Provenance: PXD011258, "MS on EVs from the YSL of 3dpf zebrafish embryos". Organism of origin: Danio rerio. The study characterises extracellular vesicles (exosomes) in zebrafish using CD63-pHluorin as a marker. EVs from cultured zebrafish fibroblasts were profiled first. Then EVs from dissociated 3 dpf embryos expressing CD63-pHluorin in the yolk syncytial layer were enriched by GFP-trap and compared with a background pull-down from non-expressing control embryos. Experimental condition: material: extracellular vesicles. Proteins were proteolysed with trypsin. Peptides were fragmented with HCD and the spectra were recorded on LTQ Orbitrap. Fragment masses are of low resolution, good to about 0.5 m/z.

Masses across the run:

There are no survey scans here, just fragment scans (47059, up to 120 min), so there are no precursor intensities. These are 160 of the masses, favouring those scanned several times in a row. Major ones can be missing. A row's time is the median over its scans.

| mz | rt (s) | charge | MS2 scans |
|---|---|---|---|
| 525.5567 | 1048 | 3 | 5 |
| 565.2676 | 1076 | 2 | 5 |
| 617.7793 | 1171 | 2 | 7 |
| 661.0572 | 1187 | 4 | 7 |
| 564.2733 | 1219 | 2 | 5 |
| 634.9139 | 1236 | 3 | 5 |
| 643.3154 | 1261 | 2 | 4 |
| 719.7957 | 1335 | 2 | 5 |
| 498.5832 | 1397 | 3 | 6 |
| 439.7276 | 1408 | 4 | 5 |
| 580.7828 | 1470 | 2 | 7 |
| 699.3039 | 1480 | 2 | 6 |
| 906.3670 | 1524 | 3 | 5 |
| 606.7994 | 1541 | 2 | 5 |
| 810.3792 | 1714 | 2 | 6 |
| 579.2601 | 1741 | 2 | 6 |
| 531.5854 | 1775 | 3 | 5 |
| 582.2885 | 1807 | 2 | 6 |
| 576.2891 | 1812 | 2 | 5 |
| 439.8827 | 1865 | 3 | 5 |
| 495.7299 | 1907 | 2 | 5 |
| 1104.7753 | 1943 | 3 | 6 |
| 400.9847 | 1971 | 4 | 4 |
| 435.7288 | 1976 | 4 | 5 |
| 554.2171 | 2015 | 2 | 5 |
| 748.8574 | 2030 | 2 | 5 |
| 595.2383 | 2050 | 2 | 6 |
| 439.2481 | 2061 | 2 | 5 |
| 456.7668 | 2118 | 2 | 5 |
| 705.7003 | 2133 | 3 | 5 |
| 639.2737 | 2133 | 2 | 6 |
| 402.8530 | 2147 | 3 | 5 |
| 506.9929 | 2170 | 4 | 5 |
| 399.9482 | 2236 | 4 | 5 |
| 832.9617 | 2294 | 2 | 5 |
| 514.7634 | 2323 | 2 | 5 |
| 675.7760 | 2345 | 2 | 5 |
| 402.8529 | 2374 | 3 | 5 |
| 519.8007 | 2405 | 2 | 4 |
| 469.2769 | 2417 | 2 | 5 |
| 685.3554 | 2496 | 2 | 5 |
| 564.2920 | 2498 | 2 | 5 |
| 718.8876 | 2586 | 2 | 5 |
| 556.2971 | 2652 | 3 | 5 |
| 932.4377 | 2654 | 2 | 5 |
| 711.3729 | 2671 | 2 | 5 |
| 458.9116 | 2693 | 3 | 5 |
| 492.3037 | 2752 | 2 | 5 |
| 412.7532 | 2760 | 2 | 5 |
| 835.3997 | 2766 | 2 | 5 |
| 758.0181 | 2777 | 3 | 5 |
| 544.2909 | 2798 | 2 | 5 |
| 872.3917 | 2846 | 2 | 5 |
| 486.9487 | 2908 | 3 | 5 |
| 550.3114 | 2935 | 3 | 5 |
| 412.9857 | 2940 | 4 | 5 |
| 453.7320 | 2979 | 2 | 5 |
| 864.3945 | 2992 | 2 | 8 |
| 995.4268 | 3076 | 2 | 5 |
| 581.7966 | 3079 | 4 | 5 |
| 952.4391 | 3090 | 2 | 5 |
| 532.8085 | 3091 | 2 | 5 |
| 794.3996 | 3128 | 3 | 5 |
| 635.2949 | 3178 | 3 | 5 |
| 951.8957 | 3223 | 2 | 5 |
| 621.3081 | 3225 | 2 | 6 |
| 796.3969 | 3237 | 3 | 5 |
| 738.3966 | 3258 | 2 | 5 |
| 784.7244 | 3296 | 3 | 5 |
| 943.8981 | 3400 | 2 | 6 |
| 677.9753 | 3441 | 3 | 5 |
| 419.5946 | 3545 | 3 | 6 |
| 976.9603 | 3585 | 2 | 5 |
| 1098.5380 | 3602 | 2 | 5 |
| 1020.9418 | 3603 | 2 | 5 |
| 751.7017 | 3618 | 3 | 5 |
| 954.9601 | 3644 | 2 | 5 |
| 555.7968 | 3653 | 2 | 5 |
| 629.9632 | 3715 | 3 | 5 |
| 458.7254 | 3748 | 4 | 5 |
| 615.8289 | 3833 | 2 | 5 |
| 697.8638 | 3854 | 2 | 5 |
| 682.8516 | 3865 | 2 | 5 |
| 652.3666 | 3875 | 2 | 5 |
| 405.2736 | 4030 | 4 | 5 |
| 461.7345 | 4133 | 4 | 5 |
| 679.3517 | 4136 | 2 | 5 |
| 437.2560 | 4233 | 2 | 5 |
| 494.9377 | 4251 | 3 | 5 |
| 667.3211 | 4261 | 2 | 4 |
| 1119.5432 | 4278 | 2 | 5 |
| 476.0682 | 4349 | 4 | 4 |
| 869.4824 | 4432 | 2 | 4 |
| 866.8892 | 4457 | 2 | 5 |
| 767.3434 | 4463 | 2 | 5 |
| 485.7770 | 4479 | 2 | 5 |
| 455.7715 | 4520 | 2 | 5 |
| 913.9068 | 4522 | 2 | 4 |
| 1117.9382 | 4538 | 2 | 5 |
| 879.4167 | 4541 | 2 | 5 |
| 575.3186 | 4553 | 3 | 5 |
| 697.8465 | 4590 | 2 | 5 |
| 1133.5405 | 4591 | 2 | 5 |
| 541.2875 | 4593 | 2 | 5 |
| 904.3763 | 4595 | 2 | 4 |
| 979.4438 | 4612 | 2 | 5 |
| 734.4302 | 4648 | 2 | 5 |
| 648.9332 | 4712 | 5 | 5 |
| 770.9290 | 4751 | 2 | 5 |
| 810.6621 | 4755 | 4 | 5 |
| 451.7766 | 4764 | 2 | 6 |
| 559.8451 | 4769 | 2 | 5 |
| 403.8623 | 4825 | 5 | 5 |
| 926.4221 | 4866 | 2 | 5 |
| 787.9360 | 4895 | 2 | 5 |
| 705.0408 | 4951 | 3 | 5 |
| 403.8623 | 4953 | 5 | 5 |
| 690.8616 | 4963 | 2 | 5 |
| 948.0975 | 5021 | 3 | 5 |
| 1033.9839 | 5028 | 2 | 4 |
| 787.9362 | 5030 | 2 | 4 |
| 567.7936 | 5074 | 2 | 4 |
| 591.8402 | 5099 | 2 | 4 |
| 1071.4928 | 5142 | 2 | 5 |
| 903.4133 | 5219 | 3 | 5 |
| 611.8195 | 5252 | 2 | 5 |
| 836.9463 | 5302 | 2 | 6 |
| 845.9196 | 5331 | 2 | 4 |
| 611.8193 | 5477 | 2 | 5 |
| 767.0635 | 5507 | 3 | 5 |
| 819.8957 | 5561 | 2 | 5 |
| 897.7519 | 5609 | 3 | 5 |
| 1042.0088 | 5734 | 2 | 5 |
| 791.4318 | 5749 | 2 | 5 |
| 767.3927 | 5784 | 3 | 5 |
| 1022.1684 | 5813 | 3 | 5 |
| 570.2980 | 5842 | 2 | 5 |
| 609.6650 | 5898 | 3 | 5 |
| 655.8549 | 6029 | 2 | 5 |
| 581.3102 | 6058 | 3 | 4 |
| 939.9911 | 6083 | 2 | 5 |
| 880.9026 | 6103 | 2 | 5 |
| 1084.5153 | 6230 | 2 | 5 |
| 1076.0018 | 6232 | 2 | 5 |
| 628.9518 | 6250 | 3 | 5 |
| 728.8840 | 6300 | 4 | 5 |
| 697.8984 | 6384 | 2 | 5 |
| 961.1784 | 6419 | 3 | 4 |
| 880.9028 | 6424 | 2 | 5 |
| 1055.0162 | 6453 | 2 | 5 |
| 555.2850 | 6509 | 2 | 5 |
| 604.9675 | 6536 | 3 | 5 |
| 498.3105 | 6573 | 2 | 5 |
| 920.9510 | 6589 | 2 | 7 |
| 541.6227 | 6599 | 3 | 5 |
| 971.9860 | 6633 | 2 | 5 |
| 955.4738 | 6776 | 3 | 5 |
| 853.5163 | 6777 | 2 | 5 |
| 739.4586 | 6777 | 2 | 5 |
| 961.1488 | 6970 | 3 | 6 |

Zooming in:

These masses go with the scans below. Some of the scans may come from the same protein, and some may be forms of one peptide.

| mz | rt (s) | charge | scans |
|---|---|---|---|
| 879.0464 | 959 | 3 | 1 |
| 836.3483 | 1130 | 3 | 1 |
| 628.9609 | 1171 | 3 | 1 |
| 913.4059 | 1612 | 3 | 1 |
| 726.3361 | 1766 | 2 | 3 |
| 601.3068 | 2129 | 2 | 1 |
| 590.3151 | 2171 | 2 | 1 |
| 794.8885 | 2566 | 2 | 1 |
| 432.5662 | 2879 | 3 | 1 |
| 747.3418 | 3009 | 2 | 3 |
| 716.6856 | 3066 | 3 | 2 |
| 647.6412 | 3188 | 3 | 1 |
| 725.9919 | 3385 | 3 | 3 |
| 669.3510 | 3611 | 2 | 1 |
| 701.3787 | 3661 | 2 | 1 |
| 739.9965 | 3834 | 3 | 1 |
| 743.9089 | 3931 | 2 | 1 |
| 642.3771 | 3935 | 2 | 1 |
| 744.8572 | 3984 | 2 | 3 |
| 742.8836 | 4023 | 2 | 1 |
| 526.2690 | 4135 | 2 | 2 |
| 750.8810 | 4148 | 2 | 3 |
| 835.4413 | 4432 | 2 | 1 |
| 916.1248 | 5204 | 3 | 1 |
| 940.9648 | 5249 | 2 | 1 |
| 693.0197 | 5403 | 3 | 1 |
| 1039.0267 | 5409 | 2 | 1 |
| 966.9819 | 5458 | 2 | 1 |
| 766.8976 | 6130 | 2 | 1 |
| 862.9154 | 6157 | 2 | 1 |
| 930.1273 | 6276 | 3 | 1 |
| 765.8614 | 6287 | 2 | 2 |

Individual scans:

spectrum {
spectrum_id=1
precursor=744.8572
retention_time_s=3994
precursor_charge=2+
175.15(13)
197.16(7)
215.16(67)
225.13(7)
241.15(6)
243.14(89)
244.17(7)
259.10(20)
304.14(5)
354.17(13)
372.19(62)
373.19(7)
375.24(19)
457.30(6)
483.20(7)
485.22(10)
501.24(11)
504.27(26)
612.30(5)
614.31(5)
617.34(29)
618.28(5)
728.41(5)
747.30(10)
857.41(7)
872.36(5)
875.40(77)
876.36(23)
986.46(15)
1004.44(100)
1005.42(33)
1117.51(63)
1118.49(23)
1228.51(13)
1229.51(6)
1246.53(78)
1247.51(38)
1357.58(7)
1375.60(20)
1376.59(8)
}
Matched peaks:
* 175.15 = y1
* 304.14 = y2
* 375.24 = y3
* 504.27 = y4
* 617.34 = y5
* 875.40 = y7
* 1004.44 = y8
* 1117.51 = y9
* 1246.53 = y10
* 1375.60 = y11
* 243.14 = b2
* 372.19 = b3
* 485.22 = b4
* 614.31 = b5
* 872.36 = b7
* 728.41 = y6-18
* 857.41 = y7-18
* 986.46 = y8-18
* 1228.51 = y10-18
* 1357.58 = y11-18
* 225.13 = b2-18
* 354.17 = b3-18
* 215.16 = a2
* 457.30 = a4
* 373.19 = b3 M+1
* 618.28 = y5 M+1
* 876.36 = y7 M+1
* 1005.42 = y8 M+1
* 1118.49 = y9 M+1
* 1247.51 = y10 M+1
* 1376.59 = y11 M+1
Peptide matches:
1) IEELEEELEAER	low, 50%
2) IEELEEEIEAER	low, 50%
I/L variants: identical fragment masses.
Protein: Myosin, heavy polypeptide 1.1, skeletal muscle (myhz1.1, B8A568)

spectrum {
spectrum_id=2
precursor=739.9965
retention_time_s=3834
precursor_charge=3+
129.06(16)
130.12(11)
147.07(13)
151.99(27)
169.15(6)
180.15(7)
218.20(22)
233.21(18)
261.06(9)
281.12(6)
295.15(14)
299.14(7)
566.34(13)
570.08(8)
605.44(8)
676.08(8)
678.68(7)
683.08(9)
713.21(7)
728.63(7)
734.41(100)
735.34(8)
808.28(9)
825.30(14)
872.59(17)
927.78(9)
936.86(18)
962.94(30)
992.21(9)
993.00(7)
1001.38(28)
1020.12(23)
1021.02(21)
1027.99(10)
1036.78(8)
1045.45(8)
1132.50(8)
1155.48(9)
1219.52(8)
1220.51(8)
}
Matched peaks:
* 147.07 = y1
* 218.20 = y2
* 825.30 = y13(2+)
* 1020.12 = y16(2+)
* 180.15 = b1
* 295.15 = b2
* 570.08 = b4
* 683.08 = b5
* 605.44 = b9(2+)
* 678.68 = b10(2+)
* 808.28 = b12(2+)
* 872.59 = b13(2+)
* 936.86 = b14(2+)
* 1001.38 = b15(2+)
* 1036.78 = b16(2+)
* 129.06 = y1-18
* 151.99 = a1
* 927.78 = b14-18(2+) or b14-17(2+)
Peptide matches:
1) (+42.01)-HDC(+57.02)DLLREQFEEEQEAK	moderate, 80%
Protein: Myosin, heavy polypeptide 1.1, skeletal muscle (myhz1.1, B8A568), if the peptide is right

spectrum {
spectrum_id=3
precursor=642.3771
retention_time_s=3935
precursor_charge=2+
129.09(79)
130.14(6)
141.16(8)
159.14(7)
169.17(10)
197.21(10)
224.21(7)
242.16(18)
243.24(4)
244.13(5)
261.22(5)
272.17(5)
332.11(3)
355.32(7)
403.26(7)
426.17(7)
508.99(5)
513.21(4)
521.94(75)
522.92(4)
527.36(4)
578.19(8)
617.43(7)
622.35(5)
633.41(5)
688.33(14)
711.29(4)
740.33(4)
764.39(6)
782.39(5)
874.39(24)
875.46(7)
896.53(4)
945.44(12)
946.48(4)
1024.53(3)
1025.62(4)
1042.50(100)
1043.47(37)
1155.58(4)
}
Matched peaks:
* 261.22 = y2
* 332.11 = y3
* 403.26 = y4
* 617.43 = y6
* 688.33 = y7
* 874.39 = y8
* 945.44 = y9
* 1042.50 = y10
* 521.94 = y10(2+)
* 1155.58 = y11
* 242.16 = b2
* 129.09 = y1-18
* 244.13 = y2-17
* 1024.53 = y10-18
* 1025.62 = y10-17
* 224.21 = b2-18
* 740.33 = a7
* 578.19 = b5-18 or y11(2+)
* 633.41 = parent-18(2+)
* 159.14 = imm W
* 875.46 = y8 M+1
* 946.48 = y9 M+1
* 1043.47 = y10 M+1
Peptide matches:
1) KIPAWATIAANK	very high, 99%
Protein: Heterochromatin protein 1-binding protein 3 (hp1bp3, A0A8M1NV21)

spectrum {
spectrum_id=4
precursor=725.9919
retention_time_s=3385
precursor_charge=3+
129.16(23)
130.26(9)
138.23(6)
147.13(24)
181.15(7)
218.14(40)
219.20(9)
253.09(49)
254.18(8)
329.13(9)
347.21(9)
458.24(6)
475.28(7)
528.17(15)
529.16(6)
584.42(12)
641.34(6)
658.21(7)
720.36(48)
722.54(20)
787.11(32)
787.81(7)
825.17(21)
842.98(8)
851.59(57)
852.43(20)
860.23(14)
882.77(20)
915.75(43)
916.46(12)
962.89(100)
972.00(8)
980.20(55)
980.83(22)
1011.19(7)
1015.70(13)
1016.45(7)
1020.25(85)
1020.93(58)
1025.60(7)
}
Matched peaks:
* 147.13 = y1
* 218.14 = y2
* 347.21 = y3
* 475.28 = y4
* 825.17 = y13(2+)
* 882.77 = y14(2+)
* 962.89 = y15(2+)
* 1020.25 = y16(2+)
* 253.09 = b2
* 528.17 = b4
* 641.34 = b5
* 584.42 = b9(2+)
* 722.54 = b11(2+)
* 787.11 = b12(2+)
* 851.59 = b13(2+)
* 915.75 = b14(2+)
* 980.20 = b15(2+)
* 1015.70 = b16(2+)
* 129.16 = y1-18
* 329.13 = y3-18
* 458.24 = y4-17
* 1011.19 = y16-18(2+)
* 720.36 = parent-18(3+)
* 529.16 = b4 M+1
Peptide matches:
1) HDC(+57.02)DLLREQFEEEQEAK	very high, 99%
Protein: Myosin, heavy polypeptide 1.1, skeletal muscle (myhz1.1, B8A568)

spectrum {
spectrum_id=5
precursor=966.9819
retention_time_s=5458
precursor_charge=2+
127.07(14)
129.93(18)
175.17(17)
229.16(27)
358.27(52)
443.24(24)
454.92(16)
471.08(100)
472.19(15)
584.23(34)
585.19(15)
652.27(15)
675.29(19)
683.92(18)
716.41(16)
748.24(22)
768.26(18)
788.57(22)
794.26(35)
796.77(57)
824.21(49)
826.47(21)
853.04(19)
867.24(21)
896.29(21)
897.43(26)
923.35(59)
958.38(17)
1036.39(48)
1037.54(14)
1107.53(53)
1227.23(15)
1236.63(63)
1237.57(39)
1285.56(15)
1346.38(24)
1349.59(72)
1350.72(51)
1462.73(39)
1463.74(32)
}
Matched peaks:
* 175.17 = y1
* 794.26 = y6
* 923.35 = y7
* 1036.39 = y8
* 1107.53 = y9
* 1236.63 = y10
* 1349.59 = y11
* 675.29 = y11(2+)
* 1462.73 = y12
* 788.57 = y13(2+)
* 853.04 = y14(2+)
* 229.16 = b2
* 358.27 = b3
* 471.08 = b4
* 584.23 = b5
* 826.47 = b7
* 897.43 = b8
* 443.24 = a4
* 472.19 = b4 M+1
* 585.19 = b5 M+1
* 1037.54 = y8 M+1
* 1237.57 = y10 M+1
* 1350.72 = y11 M+1
* 1463.74 = y12 M+1
Peptide matches:
1) VEEIILEAIESC(+57.02)KEDR	very high, 99%
Protein: Heterochromatin protein 1-binding protein 3 (hp1bp3, A0A8M1NV21)

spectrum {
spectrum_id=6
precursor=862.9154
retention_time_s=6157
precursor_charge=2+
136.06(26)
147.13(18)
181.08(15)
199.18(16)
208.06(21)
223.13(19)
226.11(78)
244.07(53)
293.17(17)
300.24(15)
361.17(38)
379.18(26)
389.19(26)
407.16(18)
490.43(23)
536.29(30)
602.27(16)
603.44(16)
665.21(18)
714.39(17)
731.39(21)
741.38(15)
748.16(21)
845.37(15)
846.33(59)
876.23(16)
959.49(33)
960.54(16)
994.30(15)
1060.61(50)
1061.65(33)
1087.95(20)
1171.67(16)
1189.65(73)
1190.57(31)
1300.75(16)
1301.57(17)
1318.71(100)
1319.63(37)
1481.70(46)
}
Matched peaks:
* 147.13 = y1
* 361.17 = y3
* 490.43 = y4
* 731.39 = y6
* 846.33 = y7
* 959.49 = y8
* 1060.61 = y9
* 1189.65 = y10
* 1318.71 = y11
* 1481.70 = y12
* 741.38 = y12(2+)
* 244.07 = b2
* 407.16 = b3
* 536.29 = b4
* 665.21 = b5
* 994.30 = b8
* 714.39 = y6-17
* 1171.67 = y10-18
* 1300.75 = y11-18
* 1301.57 = y11-17
* 226.11 = b2-18
* 389.19 = b3-18
* 748.16 = b6-18
* 379.18 = a3
* 136.06 = imm Y
* 960.54 = y8 M+1
* 1061.65 = y9 M+1
* 1190.57 = y10 M+1
* 1319.63 = y11 M+1
Peptide matches:
1) (+42.01)-NSYEETLDQLETLK	high, 85%
Protein: Myosin, heavy polypeptide 1.1, skeletal muscle (myhz1.1, B8A568)

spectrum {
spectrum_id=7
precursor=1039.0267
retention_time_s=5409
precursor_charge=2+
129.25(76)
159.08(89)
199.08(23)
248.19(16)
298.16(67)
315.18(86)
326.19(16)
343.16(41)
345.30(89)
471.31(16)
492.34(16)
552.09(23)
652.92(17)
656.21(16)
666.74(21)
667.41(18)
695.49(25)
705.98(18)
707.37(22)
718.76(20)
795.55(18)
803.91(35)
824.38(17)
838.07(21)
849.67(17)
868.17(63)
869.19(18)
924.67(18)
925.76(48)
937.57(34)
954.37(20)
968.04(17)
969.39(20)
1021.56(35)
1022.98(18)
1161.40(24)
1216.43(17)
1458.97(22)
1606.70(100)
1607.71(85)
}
Matched peaks:
* 248.19 = y2
* 345.30 = y3
* 492.34 = y4
* 824.38 = y7
* 937.57 = y8
* 1606.70 = y14
* 803.91 = y14(2+)
* 868.17 = y15(2+)
* 343.16 = b3
* 471.31 = b4
* 326.19 = b3-17
* 129.25 = a2
* 315.18 = a3
* 159.08 = imm W
* 1607.71 = y14 M+1
Peptide matches:
1) GVWKPETNEVLNMSFPTK	high, 90%
Protein: Trimeric intracellular cation channel type A (tmem38a, Q6P2T0)

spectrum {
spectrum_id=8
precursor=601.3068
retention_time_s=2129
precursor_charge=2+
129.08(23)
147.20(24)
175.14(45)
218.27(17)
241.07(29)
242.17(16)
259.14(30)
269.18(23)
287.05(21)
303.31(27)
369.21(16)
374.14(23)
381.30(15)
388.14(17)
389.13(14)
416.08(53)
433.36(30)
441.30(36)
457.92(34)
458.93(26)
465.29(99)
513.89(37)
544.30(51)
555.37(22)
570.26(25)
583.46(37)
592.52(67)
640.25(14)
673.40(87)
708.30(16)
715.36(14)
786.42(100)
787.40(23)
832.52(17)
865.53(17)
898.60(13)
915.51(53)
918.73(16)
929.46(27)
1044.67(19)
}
Matched peaks:
* 175.14 = y1
* 303.31 = y2
* 544.30 = y4
* 673.40 = y5
* 786.42 = y6
* 915.51 = y7
* 1044.67 = y8
* 287.05 = b2
* 416.08 = b3
* 269.18 = b2-18
* 640.25 = b5-18
* 259.14 = a2
* 388.14 = a3
* 592.52 = parent-18(2+)
* 787.40 = y6 M+1
Peptide matches:
1) (+42.01)-DEEIEQIKR	high, 85%
Protein: Myosin, heavy polypeptide 1.1, skeletal muscle (myhz1.1, B8A568)

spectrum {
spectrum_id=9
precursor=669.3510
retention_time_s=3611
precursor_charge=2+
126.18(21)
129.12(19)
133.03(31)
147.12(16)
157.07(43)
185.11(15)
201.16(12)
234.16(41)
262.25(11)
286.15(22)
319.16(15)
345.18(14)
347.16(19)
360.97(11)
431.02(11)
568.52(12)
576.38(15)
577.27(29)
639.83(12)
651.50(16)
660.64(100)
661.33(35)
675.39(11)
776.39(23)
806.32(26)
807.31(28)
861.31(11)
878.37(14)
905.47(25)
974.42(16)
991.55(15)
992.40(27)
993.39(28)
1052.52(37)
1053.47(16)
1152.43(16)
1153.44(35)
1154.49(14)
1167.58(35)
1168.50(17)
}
Matched peaks:
* 147.12 = y1
* 234.16 = y2
* 347.16 = y3
* 675.39 = y6
* 776.39 = y7
* 905.47 = y8
* 1052.52 = y9
* 1167.58 = y10
* 286.15 = b2
* 878.37 = b7
* 991.55 = b8
* 129.12 = y1-18
* 861.31 = b7-17
* 974.42 = b8-17
* 660.64 = parent-18(2+)
* 661.33 = parent-17(2+)
* 1053.47 = y9 M+1
* 1168.50 = y10 M+1
Peptide matches:
1) (+42.01)-KDFETSQLLSK	moderate, 75%
2) K(+42.01)DFETSQLLSK	very low, 5%
The fragments leave the site open.
Protein: Myosin, heavy polypeptide 1.1, skeletal muscle (myhz1.1, B8A568)

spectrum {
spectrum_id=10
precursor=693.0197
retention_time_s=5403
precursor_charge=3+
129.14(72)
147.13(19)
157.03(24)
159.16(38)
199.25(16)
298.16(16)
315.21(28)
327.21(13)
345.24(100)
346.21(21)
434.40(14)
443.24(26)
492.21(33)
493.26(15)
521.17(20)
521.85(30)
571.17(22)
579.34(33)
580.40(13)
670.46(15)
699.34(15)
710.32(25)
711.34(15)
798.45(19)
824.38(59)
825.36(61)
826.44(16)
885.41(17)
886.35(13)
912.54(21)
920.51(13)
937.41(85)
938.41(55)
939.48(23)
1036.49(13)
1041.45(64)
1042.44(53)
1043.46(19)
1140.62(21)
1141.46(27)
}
The same neutral mass as scan 7, in a different charge state and at about the same time. Recurring here: that scan's y3, y4, y7 and y8.
Matched peaks:
* 147.13 = y1
* 345.24 = y3
* 492.21 = y4
* 579.34 = y5
* 710.32 = y6
* 824.38 = y7
* 937.41 = y8
* 1036.49 = y9
* 157.03 = b2
* 798.45 = b7
* 912.54 = b8
* 1041.45 = b9
* 521.17 = b9(2+)
* 1140.62 = b10
* 571.17 = b10(2+)
* 327.21 = y3-18
* 920.51 = y8-17
* 315.21 = a3
* 443.24 = a4
* 129.14 = a2 or y1-18
* 159.16 = imm W
* 493.26 = y4 M+1
* 580.40 = y5 M+1
* 711.34 = y6 M+1
* 938.41 = y8 M+1
* 1042.44 = b9 M+1
Peptide matches:
1) GVWKPETNEVLNMSFPTK	very high, 99%
Protein: Trimeric intracellular cation channel type A (tmem38a, Q6P2T0)

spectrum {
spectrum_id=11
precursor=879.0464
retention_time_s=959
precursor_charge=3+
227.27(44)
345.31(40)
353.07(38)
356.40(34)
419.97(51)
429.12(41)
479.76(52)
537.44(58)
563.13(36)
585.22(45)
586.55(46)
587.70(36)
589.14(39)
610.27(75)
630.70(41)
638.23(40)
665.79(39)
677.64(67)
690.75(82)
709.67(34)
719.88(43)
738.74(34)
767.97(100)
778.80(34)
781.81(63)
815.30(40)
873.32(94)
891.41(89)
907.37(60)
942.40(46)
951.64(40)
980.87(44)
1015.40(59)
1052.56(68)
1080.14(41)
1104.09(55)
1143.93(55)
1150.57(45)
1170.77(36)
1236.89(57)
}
Matched peaks:
* 891.41 = y9
* 738.74 = y14(2+)
* 1104.09 = y22(2+)
* 429.12 = b5
* 815.30 = b9
* 709.67 = b15(2+)
Peptide matches:
1) KAGGDGEEATADGEEQAKDGEAGEGEK	low, 60%
Protein: Heterochromatin protein 1-binding protein 3 (hp1bp3, A0A8M1NV21), if the peptide is right

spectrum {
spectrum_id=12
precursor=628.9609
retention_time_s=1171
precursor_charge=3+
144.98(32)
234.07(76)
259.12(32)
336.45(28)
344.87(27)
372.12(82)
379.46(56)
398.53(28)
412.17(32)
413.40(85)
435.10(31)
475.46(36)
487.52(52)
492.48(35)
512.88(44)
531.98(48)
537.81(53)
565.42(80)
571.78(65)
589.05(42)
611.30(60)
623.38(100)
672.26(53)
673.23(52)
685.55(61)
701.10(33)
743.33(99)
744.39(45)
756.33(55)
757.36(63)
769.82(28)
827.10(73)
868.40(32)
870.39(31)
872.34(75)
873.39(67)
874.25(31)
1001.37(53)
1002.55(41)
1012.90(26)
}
Matched peaks:
* 234.07 = y2
* 756.33 = y7
* 571.78 = y10(2+)
* 672.26 = b5
* 336.45 = b5(2+)
* 743.33 = b6
* 372.12 = b6(2+)
* 872.34 = b7
* 1001.37 = b8
* 565.42 = b9(2+)
* 769.82 = b13(2+)
* 744.39 = b6 M+1
* 1002.55 = b8 M+1
Peptide matches:
1) (+42.01)-RQSEEAEEQANSHLSK	moderate, 65%
Protein: Myosin, heavy polypeptide 1.1, skeletal muscle (myhz1.1, B8A568), if the peptide is right

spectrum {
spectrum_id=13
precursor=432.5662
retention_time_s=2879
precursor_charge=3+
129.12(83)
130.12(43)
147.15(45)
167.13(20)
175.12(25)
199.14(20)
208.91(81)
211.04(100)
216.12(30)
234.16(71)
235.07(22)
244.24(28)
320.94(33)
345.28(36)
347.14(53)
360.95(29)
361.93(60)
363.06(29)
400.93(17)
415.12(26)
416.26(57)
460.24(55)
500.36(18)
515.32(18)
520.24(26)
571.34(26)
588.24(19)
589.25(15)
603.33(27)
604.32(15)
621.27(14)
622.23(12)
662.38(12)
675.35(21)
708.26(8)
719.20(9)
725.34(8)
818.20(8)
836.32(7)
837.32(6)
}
Matched peaks:
* 147.15 = y1
* 234.16 = y2
* 347.14 = y3
* 460.24 = y4
* 588.24 = y5
* 675.35 = y6
* 244.24 = b2
* 520.24 = b4
* 621.27 = b5
* 708.26 = b6
* 836.32 = b7
* 129.12 = y1-18
* 571.34 = y5-17
* 603.33 = b5-18
* 818.20 = b7-18
* 216.12 = a2
Peptide matches:
1) KDFETSQLLSK	very high, 99%
Protein: Myosin, heavy polypeptide 1.1, skeletal muscle (myhz1.1, B8A568)

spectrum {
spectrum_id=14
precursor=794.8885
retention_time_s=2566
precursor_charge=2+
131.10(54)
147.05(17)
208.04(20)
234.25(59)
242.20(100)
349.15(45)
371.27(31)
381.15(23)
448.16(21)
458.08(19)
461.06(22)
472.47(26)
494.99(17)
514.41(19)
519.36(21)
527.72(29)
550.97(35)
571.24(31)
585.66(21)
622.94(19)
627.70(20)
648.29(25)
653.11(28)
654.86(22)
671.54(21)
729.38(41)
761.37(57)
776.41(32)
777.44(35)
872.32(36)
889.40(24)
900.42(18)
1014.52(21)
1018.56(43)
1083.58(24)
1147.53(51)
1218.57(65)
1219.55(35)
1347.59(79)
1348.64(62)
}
Matched peaks:
* 147.05 = y1
* 234.25 = y2
* 349.15 = y3
* 448.16 = y4
* 519.36 = y5
* 648.29 = y6
* 761.37 = y7
* 381.15 = y7(2+)
* 889.40 = y8
* 1018.56 = y9
* 1147.53 = y10
* 1218.57 = y11
* 1347.59 = y12
* 242.20 = b2
* 371.27 = b3
* 571.24 = b5
* 1219.55 = y11 M+1
* 1348.64 = y12 M+1
Peptide matches:
1) LQEAEEQIEAVN(+0.98)SK	very high, 99%
Protein: Myosin, heavy polypeptide 1.1, skeletal muscle (myhz1.1, B8A568)

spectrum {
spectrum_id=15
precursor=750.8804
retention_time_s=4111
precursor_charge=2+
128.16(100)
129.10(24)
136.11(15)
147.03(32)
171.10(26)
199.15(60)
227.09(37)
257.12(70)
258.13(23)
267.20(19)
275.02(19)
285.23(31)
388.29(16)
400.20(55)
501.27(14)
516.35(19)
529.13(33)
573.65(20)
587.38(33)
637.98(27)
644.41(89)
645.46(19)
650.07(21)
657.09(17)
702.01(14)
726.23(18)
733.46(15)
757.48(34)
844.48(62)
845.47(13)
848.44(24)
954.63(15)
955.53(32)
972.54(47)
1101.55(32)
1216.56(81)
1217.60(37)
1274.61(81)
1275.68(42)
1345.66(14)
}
Matched peaks:
* 147.03 = y1
* 275.02 = y2
* 388.29 = y3
* 516.35 = y4
* 587.38 = y5
* 644.41 = y6
* 757.48 = y7
* 844.48 = y8
* 972.54 = y9
* 1101.55 = y10
* 1216.56 = y11
* 1345.66 = y12
* 285.23 = b2
* 400.20 = b3
* 529.13 = b4
* 657.09 = b5
* 955.53 = y9-17
* 267.20 = b2-18
* 726.23 = b6-18
* 128.16 = a1
* 257.12 = a2
* 501.27 = a4
* 645.46 = y6 M+1
* 845.47 = y8 M+1
* 1217.60 = y11 M+1
Peptide matches:
1) (+42.01)-IEDEQSLGAQLQK	high, 85%
Protein: Myosin, heavy polypeptide 1.1, skeletal muscle (myhz1.1, B8A568)

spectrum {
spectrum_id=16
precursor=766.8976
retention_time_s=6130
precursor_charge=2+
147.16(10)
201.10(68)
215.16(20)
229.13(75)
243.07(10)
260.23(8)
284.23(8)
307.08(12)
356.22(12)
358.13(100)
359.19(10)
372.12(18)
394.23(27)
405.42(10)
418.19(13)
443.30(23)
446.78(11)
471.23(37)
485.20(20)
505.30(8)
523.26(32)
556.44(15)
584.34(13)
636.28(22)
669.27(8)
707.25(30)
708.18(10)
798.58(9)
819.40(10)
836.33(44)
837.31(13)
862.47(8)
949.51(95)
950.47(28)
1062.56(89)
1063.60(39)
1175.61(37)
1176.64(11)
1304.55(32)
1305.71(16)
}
Relative to scan 5, the neutral mass is about 400.17 Da lighter. Shared peaks include that scan's b2, b3, b4 and b5. Shifted by that mass: that scan's y6 to 394.23 (y3 here), y7 to 523.26 (y4 here), y8 to 636.28 (y5 here), y9 to 707.25 (y6 here), y10 to 836.33 (y7 here).
Matched peaks:
* 147.16 = y1
* 307.08 = y2
* 394.23 = y3
* 523.26 = y4
* 636.28 = y5
* 707.25 = y6
* 836.33 = y7
* 949.51 = y8
* 1062.56 = y9
* 1175.61 = y10
* 1304.55 = y11
* 229.13 = b2
* 358.13 = b3
* 471.23 = b4
* 584.34 = b5
* 819.40 = y7-17
* 201.10 = a2
* 443.30 = a4
* 556.44 = a5
* 669.27 = a6
* 359.19 = b3 M+1
* 708.18 = y6 M+1
* 837.31 = y7 M+1
* 950.47 = y8 M+1
* 1063.60 = y9 M+1
* 1176.64 = y10 M+1
* 1305.71 = y11 M+1
Peptide matches:
1) VEEIILEAIESC(+57.02)K	very high, 99%
Protein: Heterochromatin protein 1-binding protein 3 (hp1bp3, A0A8M1NV21)

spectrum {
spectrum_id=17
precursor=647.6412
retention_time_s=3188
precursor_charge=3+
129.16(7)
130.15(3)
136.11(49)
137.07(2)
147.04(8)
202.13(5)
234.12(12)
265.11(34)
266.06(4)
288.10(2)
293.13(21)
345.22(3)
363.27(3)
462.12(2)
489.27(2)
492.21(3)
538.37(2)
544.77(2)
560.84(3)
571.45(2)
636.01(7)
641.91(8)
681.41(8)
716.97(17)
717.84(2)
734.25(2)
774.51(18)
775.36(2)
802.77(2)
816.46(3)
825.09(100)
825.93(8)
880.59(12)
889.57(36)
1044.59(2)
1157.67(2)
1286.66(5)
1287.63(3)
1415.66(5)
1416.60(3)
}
Matched peaks:
* 147.04 = y1
* 234.12 = y2
* 363.27 = y3
* 492.21 = y4
* 734.25 = y6
* 560.84 = y9(2+)
* 681.41 = y11(2+)
* 716.97 = y12(2+)
* 774.51 = y13(2+)
* 825.09 = y14(2+)
* 889.57 = y15(2+)
* 293.13 = b2
* 489.27 = b8(2+)
* 129.16 = y1-18
* 345.22 = y3-18
* 1415.66 = y12-17
* 880.59 = y15-18(2+)
* 265.11 = a2
* 641.91 = parent-18(3+)
* 136.11 = imm Y
* 1416.60 = y12-17 M+1
Peptide matches:
1) YETDAIQRTEELEESK	very high, 99%
Protein: Myosin, heavy polypeptide 1.1, skeletal muscle (myhz1.1, B8A568)

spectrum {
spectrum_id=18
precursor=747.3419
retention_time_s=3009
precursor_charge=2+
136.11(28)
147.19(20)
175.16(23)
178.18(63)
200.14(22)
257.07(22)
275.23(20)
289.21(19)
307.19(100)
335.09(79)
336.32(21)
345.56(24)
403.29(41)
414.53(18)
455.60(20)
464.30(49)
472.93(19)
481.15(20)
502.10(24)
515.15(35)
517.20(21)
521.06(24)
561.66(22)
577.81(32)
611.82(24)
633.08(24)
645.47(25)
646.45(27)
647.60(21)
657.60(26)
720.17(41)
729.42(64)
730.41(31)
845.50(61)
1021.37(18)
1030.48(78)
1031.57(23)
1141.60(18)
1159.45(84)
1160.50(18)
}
Matched peaks:
* 147.19 = y1
* 275.23 = y2
* 403.29 = y4
* 645.47 = y6
* 845.50 = y8
* 1030.48 = y10
* 1159.45 = y11
* 335.09 = b2
* 464.30 = b3
* 521.06 = b4
* 720.17 = b6
* 257.07 = y2-18
* 1141.60 = y11-18
* 178.18 = a1
* 307.19 = a2
* 136.11 = imm Y
* 1031.57 = y10 M+1
* 1160.50 = y11 M+1
Peptide matches:
1) (+42.01)-YEEGQAELEGAQK	high, 85%
Protein: Myosin, heavy polypeptide 1.1, skeletal muscle (myhz1.1, B8A568)

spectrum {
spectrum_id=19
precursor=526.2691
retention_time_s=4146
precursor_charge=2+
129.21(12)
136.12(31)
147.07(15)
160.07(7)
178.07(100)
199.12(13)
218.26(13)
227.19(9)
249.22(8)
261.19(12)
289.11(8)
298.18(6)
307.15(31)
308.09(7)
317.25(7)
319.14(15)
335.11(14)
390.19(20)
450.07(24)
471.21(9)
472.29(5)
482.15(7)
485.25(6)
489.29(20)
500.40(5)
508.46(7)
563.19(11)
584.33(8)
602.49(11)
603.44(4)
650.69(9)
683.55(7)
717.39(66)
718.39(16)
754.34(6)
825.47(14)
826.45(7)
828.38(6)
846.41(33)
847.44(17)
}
Matched peaks:
* 147.07 = y1
* 335.11 = y3
* 450.07 = y4
* 563.19 = y5
* 825.47 = y7
* 227.19 = b2
* 489.29 = b4
* 602.49 = b5
* 717.39 = b6
* 129.21 = y1-18
* 317.25 = y3-18
* 471.21 = b4-18
* 584.33 = b5-18
* 199.12 = a2
* 603.44 = b5 M+1
* 718.39 = b6 M+1
* 826.45 = y7 M+1
Peptide matches:
1) ILM(+15.99)DLDSTK	low, 60%
Protein: Uncharacterized protein isoform X1 (LOC137490308, A0AC58G130), if the peptide is right

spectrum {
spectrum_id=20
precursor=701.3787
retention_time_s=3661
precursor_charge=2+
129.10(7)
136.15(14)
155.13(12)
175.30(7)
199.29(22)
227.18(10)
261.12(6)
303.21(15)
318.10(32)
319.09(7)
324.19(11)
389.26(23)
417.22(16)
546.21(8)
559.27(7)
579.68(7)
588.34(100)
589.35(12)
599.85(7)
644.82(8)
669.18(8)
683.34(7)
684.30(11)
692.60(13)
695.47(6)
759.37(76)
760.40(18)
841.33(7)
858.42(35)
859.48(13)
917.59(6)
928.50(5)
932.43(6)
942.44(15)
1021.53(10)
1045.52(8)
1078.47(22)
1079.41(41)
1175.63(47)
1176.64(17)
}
Matched peaks:
* 175.30 = y1
* 303.21 = y3
* 546.21 = y5
* 759.37 = y8
* 858.42 = y9
* 1021.53 = y10
* 1078.47 = y11
* 1175.63 = y12
* 588.34 = y12(2+)
* 644.82 = y13(2+)
* 227.18 = b2
* 324.19 = b3
* 684.30 = y7-18
* 841.33 = y9-17
* 683.34 = b7-17
* 199.29 = a2
* 692.60 = parent-18(2+)
* 136.15 = imm Y
* 760.40 = y8 M+1
* 859.48 = y9 M+1
* 1176.64 = y12 M+1
Peptide matches:
1) ILPGYVGGVQDGAR	very high, 99%
Protein: 7-dehydrocholesterol reductase (dhcr7, Q7SXF1)

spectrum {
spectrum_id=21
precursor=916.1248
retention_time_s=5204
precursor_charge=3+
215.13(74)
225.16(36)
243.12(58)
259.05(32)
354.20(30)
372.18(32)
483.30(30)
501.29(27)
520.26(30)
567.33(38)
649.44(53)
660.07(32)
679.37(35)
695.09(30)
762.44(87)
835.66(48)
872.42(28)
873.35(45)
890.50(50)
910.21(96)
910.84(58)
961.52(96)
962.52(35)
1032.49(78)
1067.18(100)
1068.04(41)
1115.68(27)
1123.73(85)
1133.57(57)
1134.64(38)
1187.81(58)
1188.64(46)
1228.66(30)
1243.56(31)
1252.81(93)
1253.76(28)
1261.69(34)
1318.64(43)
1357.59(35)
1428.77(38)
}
Matched peaks:
* 520.26 = y4
* 649.44 = y5
* 762.44 = y6
* 890.50 = y7
* 961.52 = y8
* 1032.49 = y9
* 1133.57 = y10
* 567.33 = y10(2+)
* 1261.69 = y12
* 1318.64 = y13
* 660.07 = y13(2+)
* 695.09 = y14(2+)
* 1067.18 = y20(2+)
* 1123.73 = y21(2+)
* 1252.81 = y23(2+)
* 835.66 = y23(3+)
* 243.12 = b2
* 372.18 = b3
* 501.29 = b4
* 1228.66 = b10
* 1357.59 = b11
* 679.37 = b11(2+)
* 1428.77 = b12
* 1115.68 = y10-18
* 225.16 = b2-18
* 354.20 = b3-18
* 483.30 = b4-18
* 215.13 = a2
* 910.21 = parent-18(3+)
* 962.52 = y8 M+1
* 1134.64 = y10 M+1
Peptide matches:
1) ELEEISERLEEAGGATAAQIEMNKK	very high, 99%
Protein: Myosin, heavy polypeptide 1.1, skeletal muscle (myhz1.1, B8A568)

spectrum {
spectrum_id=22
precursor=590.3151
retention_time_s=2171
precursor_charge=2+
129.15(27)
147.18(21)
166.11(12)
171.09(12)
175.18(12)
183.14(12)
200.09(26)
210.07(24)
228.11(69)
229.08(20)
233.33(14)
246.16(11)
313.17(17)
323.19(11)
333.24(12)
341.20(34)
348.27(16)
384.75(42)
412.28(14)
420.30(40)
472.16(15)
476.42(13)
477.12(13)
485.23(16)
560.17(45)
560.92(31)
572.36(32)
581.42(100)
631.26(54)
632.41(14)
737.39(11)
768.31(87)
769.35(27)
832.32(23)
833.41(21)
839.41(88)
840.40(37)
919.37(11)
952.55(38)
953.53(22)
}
Matched peaks:
* 175.18 = y1
* 246.16 = y2
* 333.24 = y3
* 560.17 = y5
* 631.26 = y6
* 768.31 = y7
* 384.75 = y7(2+)
* 839.41 = y8
* 420.30 = y8(2+)
* 952.55 = y9
* 477.12 = y9(2+)
* 228.11 = b2
* 341.20 = b3
* 412.28 = b4
* 210.07 = b2-18
* 323.19 = b3-18
* 129.15 = a1
* 200.09 = a2
* 313.17 = a3
* 581.42 = parent-18(2+)
* 632.41 = y6 M+1
* 769.35 = y7 M+1
* 840.40 = y8 M+1
* 953.53 = y9 M+1
Peptide matches:
1) (+42.01)-NALAHAVQSAR	moderate, 70%
Protein: Myosin, heavy polypeptide 1.1, skeletal muscle (myhz1.1, B8A568), if the peptide is right

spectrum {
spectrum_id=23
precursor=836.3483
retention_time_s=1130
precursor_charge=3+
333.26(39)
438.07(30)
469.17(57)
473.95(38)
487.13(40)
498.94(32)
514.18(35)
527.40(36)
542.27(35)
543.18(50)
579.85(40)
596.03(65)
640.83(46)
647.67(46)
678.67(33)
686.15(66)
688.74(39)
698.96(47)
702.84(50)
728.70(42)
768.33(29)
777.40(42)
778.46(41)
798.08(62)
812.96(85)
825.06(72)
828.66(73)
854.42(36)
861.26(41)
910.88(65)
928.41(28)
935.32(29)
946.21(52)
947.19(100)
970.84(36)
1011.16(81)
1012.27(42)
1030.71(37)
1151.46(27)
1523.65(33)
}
Matched peaks:
* 333.26 = y3
* 825.06 = y16(2+)
* 910.88 = y18(2+)
* 1011.16 = y20(2+)
* 812.96 = y25(3+)
* 487.13 = b6
* 469.17 = b6-18
Peptide matches:
1) AGGDGEEATADGEEQAKDGEAGEGEK	low, 60%
Protein: Heterochromatin protein 1-binding protein 3 (hp1bp3, A0A8M1NV21), if the peptide is right

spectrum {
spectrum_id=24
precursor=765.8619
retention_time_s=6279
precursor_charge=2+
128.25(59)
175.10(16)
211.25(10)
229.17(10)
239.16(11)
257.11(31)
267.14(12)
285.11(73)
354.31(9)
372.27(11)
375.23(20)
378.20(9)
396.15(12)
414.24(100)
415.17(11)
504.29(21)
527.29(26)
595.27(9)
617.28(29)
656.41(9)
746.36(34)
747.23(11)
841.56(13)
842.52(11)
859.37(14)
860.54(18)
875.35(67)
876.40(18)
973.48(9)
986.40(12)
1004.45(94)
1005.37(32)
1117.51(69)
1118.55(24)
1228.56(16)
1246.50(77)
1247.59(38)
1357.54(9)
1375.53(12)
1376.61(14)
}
Matched peaks:
* 175.10 = y1
* 375.23 = y3
* 504.29 = y4
* 617.28 = y5
* 746.36 = y6
* 875.35 = y7
* 1004.45 = y8
* 1117.51 = y9
* 1246.50 = y10
* 1375.53 = y11
* 285.11 = b2
* 414.24 = b3
* 527.29 = b4
* 656.41 = b5
* 986.40 = y8-18
* 1228.56 = y10-18
* 1357.54 = y11-18
* 267.14 = b2-18
* 396.15 = b3-18
* 128.25 = a1
* 257.11 = a2
* 415.17 = b3 M+1
* 747.23 = y6 M+1
* 876.40 = y7 M+1
* 1005.37 = y8 M+1
* 1118.55 = y9 M+1
* 1247.59 = y10 M+1
Peptide matches:
1) (+42.01)-IEELEEELEAER	low, 40%
2) (+42.01)-IEELEEEIEAER	low, 40%
I/L variants: identical fragment masses.
Protein: Myosin, heavy polypeptide 1.1, skeletal muscle (myhz1.1, B8A568), if the peptide is right

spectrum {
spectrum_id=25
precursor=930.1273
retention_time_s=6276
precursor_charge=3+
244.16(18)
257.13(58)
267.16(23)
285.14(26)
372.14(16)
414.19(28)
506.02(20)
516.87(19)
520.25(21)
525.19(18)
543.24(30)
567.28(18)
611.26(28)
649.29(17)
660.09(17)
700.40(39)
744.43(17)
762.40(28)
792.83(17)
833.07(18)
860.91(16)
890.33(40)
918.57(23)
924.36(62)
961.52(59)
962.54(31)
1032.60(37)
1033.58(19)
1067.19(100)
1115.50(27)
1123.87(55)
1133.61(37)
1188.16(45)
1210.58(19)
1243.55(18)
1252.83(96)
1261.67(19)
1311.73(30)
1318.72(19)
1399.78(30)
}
Matched peaks:
* 520.25 = y4
* 649.29 = y5
* 762.40 = y6
* 890.33 = y7
* 961.52 = y8
* 1032.60 = y9
* 516.87 = y9(2+)
* 1133.61 = y10
* 567.28 = y10(2+)
* 1261.67 = y12
* 1318.72 = y13
* 660.09 = y13(2+)
* 1067.19 = y20(2+)
* 1123.87 = y21(2+)
* 1188.16 = y22(2+)
* 1252.83 = y23(2+)
* 285.14 = b2
* 414.19 = b3
* 543.24 = b4
* 1399.78 = b11
* 700.40 = b11(2+)
* 744.43 = y6-18
* 267.16 = b2-18
* 525.19 = b4-18
* 257.13 = a2
* 372.14 = y3-17 or b6(2+)
* 792.83 = b14(2+) or y22(3+)
* 1243.55 = y23-18(2+) or y12-18
* 924.36 = parent-18(3+)
* 962.54 = y8 M+1
* 1033.58 = y9 M+1
Peptide matches:
1) (+42.01)-ELEEISERLEEAGGATAAQIEMNKK	very low, 35%
Protein: Myosin, heavy polypeptide 1.1, skeletal muscle (myhz1.1, B8A568), if the peptide is right

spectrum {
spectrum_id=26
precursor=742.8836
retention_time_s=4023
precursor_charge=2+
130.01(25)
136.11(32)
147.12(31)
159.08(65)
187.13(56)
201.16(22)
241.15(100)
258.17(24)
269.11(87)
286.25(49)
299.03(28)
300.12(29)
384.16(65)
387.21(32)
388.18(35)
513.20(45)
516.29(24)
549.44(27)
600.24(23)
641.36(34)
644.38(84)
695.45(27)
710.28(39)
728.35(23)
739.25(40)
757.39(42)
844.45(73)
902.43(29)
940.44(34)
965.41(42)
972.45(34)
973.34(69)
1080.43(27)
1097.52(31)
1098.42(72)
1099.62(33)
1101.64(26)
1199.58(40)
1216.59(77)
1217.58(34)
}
Compared with scan 15, the neutral mass is about 15.99 Da lighter. Recurring here: that scan's y3, y4, y6, y7, y8, y9, y10 and y11. Shifted by that mass: scan 15's b2 to 269.11, b3 to 384.16, b4 to 513.20, b5 to 641.36.
Matched peaks:
* 147.12 = y1
* 388.18 = y3
* 516.29 = y4
* 644.38 = y6
* 757.39 = y7
* 844.45 = y8
* 972.45 = y9
* 1101.64 = y10
* 1216.59 = y11
* 269.11 = b2
* 384.16 = b3
* 513.20 = b4
* 641.36 = b5
* 728.35 = b6
* 1097.52 = b10
* 130.01 = y1-17
* 258.17 = y2-17
* 710.28 = b6-18
* 1080.43 = b10-17
* 241.15 = a2
* 600.24 = y11-18(2+) or y11-17(2+)
* 1217.58 = y11 M+1
Peptide matches:
1) (+26.02)-IEDEQSLGAQLQK	high, 85%
Protein: Myosin, heavy polypeptide 1.1, skeletal muscle (myhz1.1, B8A568)

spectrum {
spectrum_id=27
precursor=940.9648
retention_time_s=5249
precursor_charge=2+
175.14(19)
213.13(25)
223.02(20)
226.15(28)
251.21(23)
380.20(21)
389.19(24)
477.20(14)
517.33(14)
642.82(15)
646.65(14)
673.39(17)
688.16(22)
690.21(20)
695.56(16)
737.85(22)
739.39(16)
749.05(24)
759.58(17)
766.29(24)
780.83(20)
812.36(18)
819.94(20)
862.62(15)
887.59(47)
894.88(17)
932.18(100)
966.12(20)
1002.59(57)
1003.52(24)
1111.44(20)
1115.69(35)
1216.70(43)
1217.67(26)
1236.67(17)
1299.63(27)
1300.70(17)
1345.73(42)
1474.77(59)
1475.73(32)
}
Relative to scan 6, the neutral mass is about 156.10 Da heavier. Shifted by that mass: scan 6's y3 to 517.33 (y4 here), y6 to 887.59 (y7 here), y7 to 1002.59 (y8 here), y8 to 1115.69 (y9 here), y9 to 1216.70 (y10 here).
Matched peaks:
* 175.14 = y1
* 517.33 = y4
* 759.58 = y6
* 887.59 = y7
* 1002.59 = y8
* 1115.69 = y9
* 1216.70 = y10
* 1345.73 = y11
* 673.39 = y11(2+)
* 1474.77 = y12
* 737.85 = y12(2+)
* 766.29 = b6
* 226.15 = b2-18
* 389.19 = b3-18
* 932.18 = parent-18(2+)
* 1003.52 = y8 M+1
* 1217.67 = y10 M+1
* 1475.73 = y12 M+1
Peptide matches:
1) (+42.01)-NSYEETLDQLETLKR	moderate, 80%
Protein: Myosin, heavy polypeptide 1.1, skeletal muscle (myhz1.1, B8A568), if the peptide is right

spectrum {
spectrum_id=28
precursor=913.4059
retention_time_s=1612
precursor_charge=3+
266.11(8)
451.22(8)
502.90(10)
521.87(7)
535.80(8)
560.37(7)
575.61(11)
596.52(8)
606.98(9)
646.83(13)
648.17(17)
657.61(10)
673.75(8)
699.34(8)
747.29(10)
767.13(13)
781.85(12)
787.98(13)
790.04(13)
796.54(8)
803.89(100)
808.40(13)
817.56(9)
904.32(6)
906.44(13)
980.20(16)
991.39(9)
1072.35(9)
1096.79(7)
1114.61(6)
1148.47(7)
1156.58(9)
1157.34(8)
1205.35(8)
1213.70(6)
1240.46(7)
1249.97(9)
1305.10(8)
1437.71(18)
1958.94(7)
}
Matched peaks:
* 904.32 = y8
* 991.39 = y9
* 575.61 = y11(2+)
* 787.98 = y16(2+)
* 1958.94 = y20
* 980.20 = y20(2+)
* 1072.35 = y22(2+)
* 1156.58 = y24(2+)
* 1205.35 = y25(2+)
* 803.89 = y25(3+)
* 1240.46 = y26(2+)
* 1305.10 = y27(2+)
* 767.13 = b16(2+)
Peptide matches:
1) EEAPPANAPDGDAPAEGSASAGEKENEK	high, 90%
Protein: Heterochromatin protein 1-binding protein 3 (hp1bp3, A0A8M1NV21)

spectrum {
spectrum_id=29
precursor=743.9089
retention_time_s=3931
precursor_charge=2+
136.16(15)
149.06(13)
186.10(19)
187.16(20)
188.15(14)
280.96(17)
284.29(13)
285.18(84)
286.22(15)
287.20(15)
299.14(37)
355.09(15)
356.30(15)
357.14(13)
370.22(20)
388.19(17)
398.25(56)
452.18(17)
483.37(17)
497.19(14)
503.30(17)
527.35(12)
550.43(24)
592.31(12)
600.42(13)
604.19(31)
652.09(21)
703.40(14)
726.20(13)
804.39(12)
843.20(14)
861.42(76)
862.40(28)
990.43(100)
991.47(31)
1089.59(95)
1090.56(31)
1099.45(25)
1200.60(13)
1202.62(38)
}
Matched peaks:
* 388.19 = y3
* 503.30 = y4
* 604.19 = y5
* 703.40 = y6
* 804.39 = y7
* 861.42 = y8
* 990.43 = y9
* 1089.59 = y10
* 1202.62 = y11
* 285.18 = b3
* 398.25 = b4
* 497.19 = b5
* 1099.45 = b11
* 370.22 = a4 or y3-18
* 862.40 = y8 M+1
* 991.47 = y9 M+1
* 1090.56 = y10 M+1
Peptide matches:
1) VGQIVEGTVTDLQK	very high, 99%
Protein: Protein RRP5 homolog (pdcd11, A0A8M1NCQ8)

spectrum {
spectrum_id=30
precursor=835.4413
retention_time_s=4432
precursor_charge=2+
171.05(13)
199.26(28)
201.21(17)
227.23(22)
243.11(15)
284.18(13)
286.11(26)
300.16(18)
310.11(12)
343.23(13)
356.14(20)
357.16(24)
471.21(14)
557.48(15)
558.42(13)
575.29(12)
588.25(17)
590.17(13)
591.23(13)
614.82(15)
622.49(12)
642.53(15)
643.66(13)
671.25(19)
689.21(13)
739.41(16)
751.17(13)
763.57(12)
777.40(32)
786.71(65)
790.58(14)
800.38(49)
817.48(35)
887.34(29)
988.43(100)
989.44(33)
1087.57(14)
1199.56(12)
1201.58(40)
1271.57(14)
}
Matched peaks:
* 588.25 = y5
* 800.38 = y7
* 887.34 = y8
* 988.43 = y9
* 1087.57 = y10
* 1201.58 = y11
* 227.23 = b2
* 199.26 = a2
* 989.44 = y9 M+1
Peptide matches:
1) LLLENVTSPDAEVNR	very high, 99%
Protein: N-alpha-acetyltransferase 35, NatC auxiliary subunit (naa35, Q7T322)

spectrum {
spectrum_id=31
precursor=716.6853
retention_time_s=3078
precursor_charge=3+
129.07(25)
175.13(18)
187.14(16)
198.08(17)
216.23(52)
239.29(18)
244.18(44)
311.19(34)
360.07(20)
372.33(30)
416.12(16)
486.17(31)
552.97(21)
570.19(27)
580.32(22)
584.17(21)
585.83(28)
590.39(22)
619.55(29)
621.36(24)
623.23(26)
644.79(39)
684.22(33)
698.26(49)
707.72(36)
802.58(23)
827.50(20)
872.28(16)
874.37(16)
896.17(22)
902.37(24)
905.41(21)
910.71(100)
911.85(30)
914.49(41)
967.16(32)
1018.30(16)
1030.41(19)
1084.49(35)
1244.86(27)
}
Matched peaks:
* 244.18 = y2
* 372.33 = y3
* 570.19 = y5
* 827.50 = y8
* 914.49 = y9
* 1084.49 = y11
* 1244.86 = y12
* 623.23 = y12(2+)
* 802.58 = y15(2+)
* 910.71 = y17(2+)
* 967.16 = y18(2+)
* 216.23 = b2
* 416.12 = b4
* 129.07 = y1-18
* 198.08 = b2-18
* 311.19 = b3-18
Peptide matches:
1) NTISEC(+57.02)QAC(+57.02)GLSGAEVVKPK	very high, 99%
Protein: Thrombospondin-4-B (thbs4b, Q8JGW0)

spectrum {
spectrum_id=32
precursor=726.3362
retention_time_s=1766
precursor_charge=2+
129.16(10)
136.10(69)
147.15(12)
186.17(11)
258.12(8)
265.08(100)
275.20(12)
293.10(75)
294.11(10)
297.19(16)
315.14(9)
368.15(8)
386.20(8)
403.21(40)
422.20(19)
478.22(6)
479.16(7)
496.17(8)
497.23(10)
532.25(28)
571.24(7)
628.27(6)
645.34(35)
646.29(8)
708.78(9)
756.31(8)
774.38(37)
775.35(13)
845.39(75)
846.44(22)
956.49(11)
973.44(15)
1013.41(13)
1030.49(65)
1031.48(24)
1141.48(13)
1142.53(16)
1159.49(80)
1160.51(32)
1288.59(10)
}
Compared with scan 18, the neutral mass is about 42.01 Da lighter. Shared peaks include that scan's y1, y2, y4, y6, y8, y10 and y11. Shifted by that mass: that scan's b2 to 293.10, b3 to 422.20, b4 to 479.16.
Matched peaks:
* 147.15 = y1
* 275.20 = y2
* 403.21 = y4
* 532.25 = y5
* 645.34 = y6
* 774.38 = y7
* 845.39 = y8
* 973.44 = y9
* 1030.49 = y10
* 1159.49 = y11
* 1288.59 = y12
* 293.10 = b2
* 422.20 = b3
* 479.16 = b4
* 129.16 = y1-18
* 258.12 = y2-17
* 386.20 = y4-17
* 628.27 = y6-17
* 756.31 = y7-18
* 956.49 = y9-17
* 478.22 = y9-18(2+)
* 1013.41 = y10-17
* 1141.48 = y11-18
* 1142.53 = y11-17
* 571.24 = y11-18(2+)
* 265.08 = a2
* 646.29 = y6 M+1
* 775.35 = y7 M+1
* 846.44 = y8 M+1
* 1031.48 = y10 M+1
* 1160.51 = y11 M+1
Peptide matches:
1) YEEGQAELEGAQK	very high, 99%
Protein: Myosin, heavy polypeptide 1.1, skeletal muscle (myhz1.1, B8A568)

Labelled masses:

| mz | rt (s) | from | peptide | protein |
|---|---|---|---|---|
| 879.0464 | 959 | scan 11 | KAGGDGEEATADGEEQAKDGEAGEGEK (uncertain) | hp1bp3, if the peptide is right |
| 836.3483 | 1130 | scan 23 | AGGDGEEATADGEEQAKDGEAGEGEK (uncertain) | hp1bp3, if the peptide is right |
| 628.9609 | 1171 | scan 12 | (+42.01)-RQSEEAEEQANSHLSK (uncertain) | myhz1.1, if the peptide is right |
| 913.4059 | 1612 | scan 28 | EEAPPANAPDGDAPAEGSASAGEKENEK | hp1bp3 |
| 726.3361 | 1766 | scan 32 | YEEGQAELEGAQK | myhz1.1 |
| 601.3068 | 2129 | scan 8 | (+42.01)-DEEIEQIKR | myhz1.1 |
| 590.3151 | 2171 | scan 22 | (+42.01)-NALAHAVQSAR (uncertain) | myhz1.1, if the peptide is right |
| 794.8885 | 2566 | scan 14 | LQEAEEQIEAVN(+0.98)SK | myhz1.1 |
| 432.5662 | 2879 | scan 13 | KDFETSQLLSK | myhz1.1 |
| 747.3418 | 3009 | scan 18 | (+42.01)-YEEGQAELEGAQK | myhz1.1 |
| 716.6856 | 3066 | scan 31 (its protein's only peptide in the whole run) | NTISEC(+57.02)QAC(+57.02)GLSGAEVVKPK | thbs4b (rests on one peptide) |
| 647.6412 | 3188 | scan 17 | YETDAIQRTEELEESK | myhz1.1 |
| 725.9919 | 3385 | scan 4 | HDC(+57.02)DLLREQFEEEQEAK | myhz1.1 |
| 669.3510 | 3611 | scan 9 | (+42.01)-KDFETSQLLSK (site uncertain) | myhz1.1 |
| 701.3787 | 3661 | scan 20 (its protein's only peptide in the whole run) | ILPGYVGGVQDGAR | dhcr7 (rests on one peptide) |
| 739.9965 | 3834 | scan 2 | (+42.01)-HDC(+57.02)DLLREQFEEEQEAK (uncertain) | myhz1.1, if the peptide is right |
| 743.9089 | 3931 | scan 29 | VGQIVEGTVTDLQK | pdcd11 |
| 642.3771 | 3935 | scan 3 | KIPAWATIAANK | hp1bp3 |
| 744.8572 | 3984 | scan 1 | IEELEEELEAER (I or L uncertain) | myhz1.1 |
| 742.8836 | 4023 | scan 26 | (+26.02)-IEDEQSLGAQLQK | myhz1.1 |
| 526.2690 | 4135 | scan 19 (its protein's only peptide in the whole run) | ILM(+15.99)DLDSTK (uncertain) | Uncharacterized protein isoform X1 (A0AC58G130), if the peptide is right (rests on one peptide) |
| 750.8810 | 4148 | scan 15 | (+42.01)-IEDEQSLGAQLQK | myhz1.1 |
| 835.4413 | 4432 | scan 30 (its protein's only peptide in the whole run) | LLLENVTSPDAEVNR | naa35 (rests on one peptide) |
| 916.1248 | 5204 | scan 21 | ELEEISERLEEAGGATAAQIEMNKK | myhz1.1 |
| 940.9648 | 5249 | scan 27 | (+42.01)-NSYEETLDQLETLKR (uncertain) | myhz1.1, if the peptide is right |
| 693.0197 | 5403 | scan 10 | GVWKPETNEVLNMSFPTK | tmem38a |
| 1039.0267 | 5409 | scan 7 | GVWKPETNEVLNMSFPTK | tmem38a |
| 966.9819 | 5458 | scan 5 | VEEIILEAIESC(+57.02)KEDR | hp1bp3 |
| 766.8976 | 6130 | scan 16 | VEEIILEAIESC(+57.02)K | hp1bp3 |
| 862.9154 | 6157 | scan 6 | (+42.01)-NSYEETLDQLETLK | myhz1.1 |
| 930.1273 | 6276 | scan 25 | (+42.01)-ELEEISERLEEAGGATAAQIEMNKK (only a guess) | myhz1.1, if the peptide is right |
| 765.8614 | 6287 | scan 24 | (+42.01)-IEELEEELEAER (only a guess) | myhz1.1, if the peptide is right |

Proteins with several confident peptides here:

- Scans 1, 4, 6, 8, 9, 13, 14, 15, 17, 18, 21, 26 and 32: 10 peptides of Myosin, heavy polypeptide 1.1, skeletal muscle (myhz1.1, B8A568). These scans cover residues 1085-1108, 1117-1128, 1144-1168, 1340-1356, 1377-1392, 1399-1412, 1462-1474, 1488-1501 and 1582-1590 of its 1937 residues. Scans 2, 12, 22, 24, 25 and 27 may belong here too.
- Scans 3, 5, 16 and 28: 4 peptides of Heterochromatin protein 1-binding protein 3 (hp1bp3, A0A8M1NV21). These scans cover residues 13-40, 116-127 and 138-153 of its 549 residues. Scans 11 and 23 may belong here too.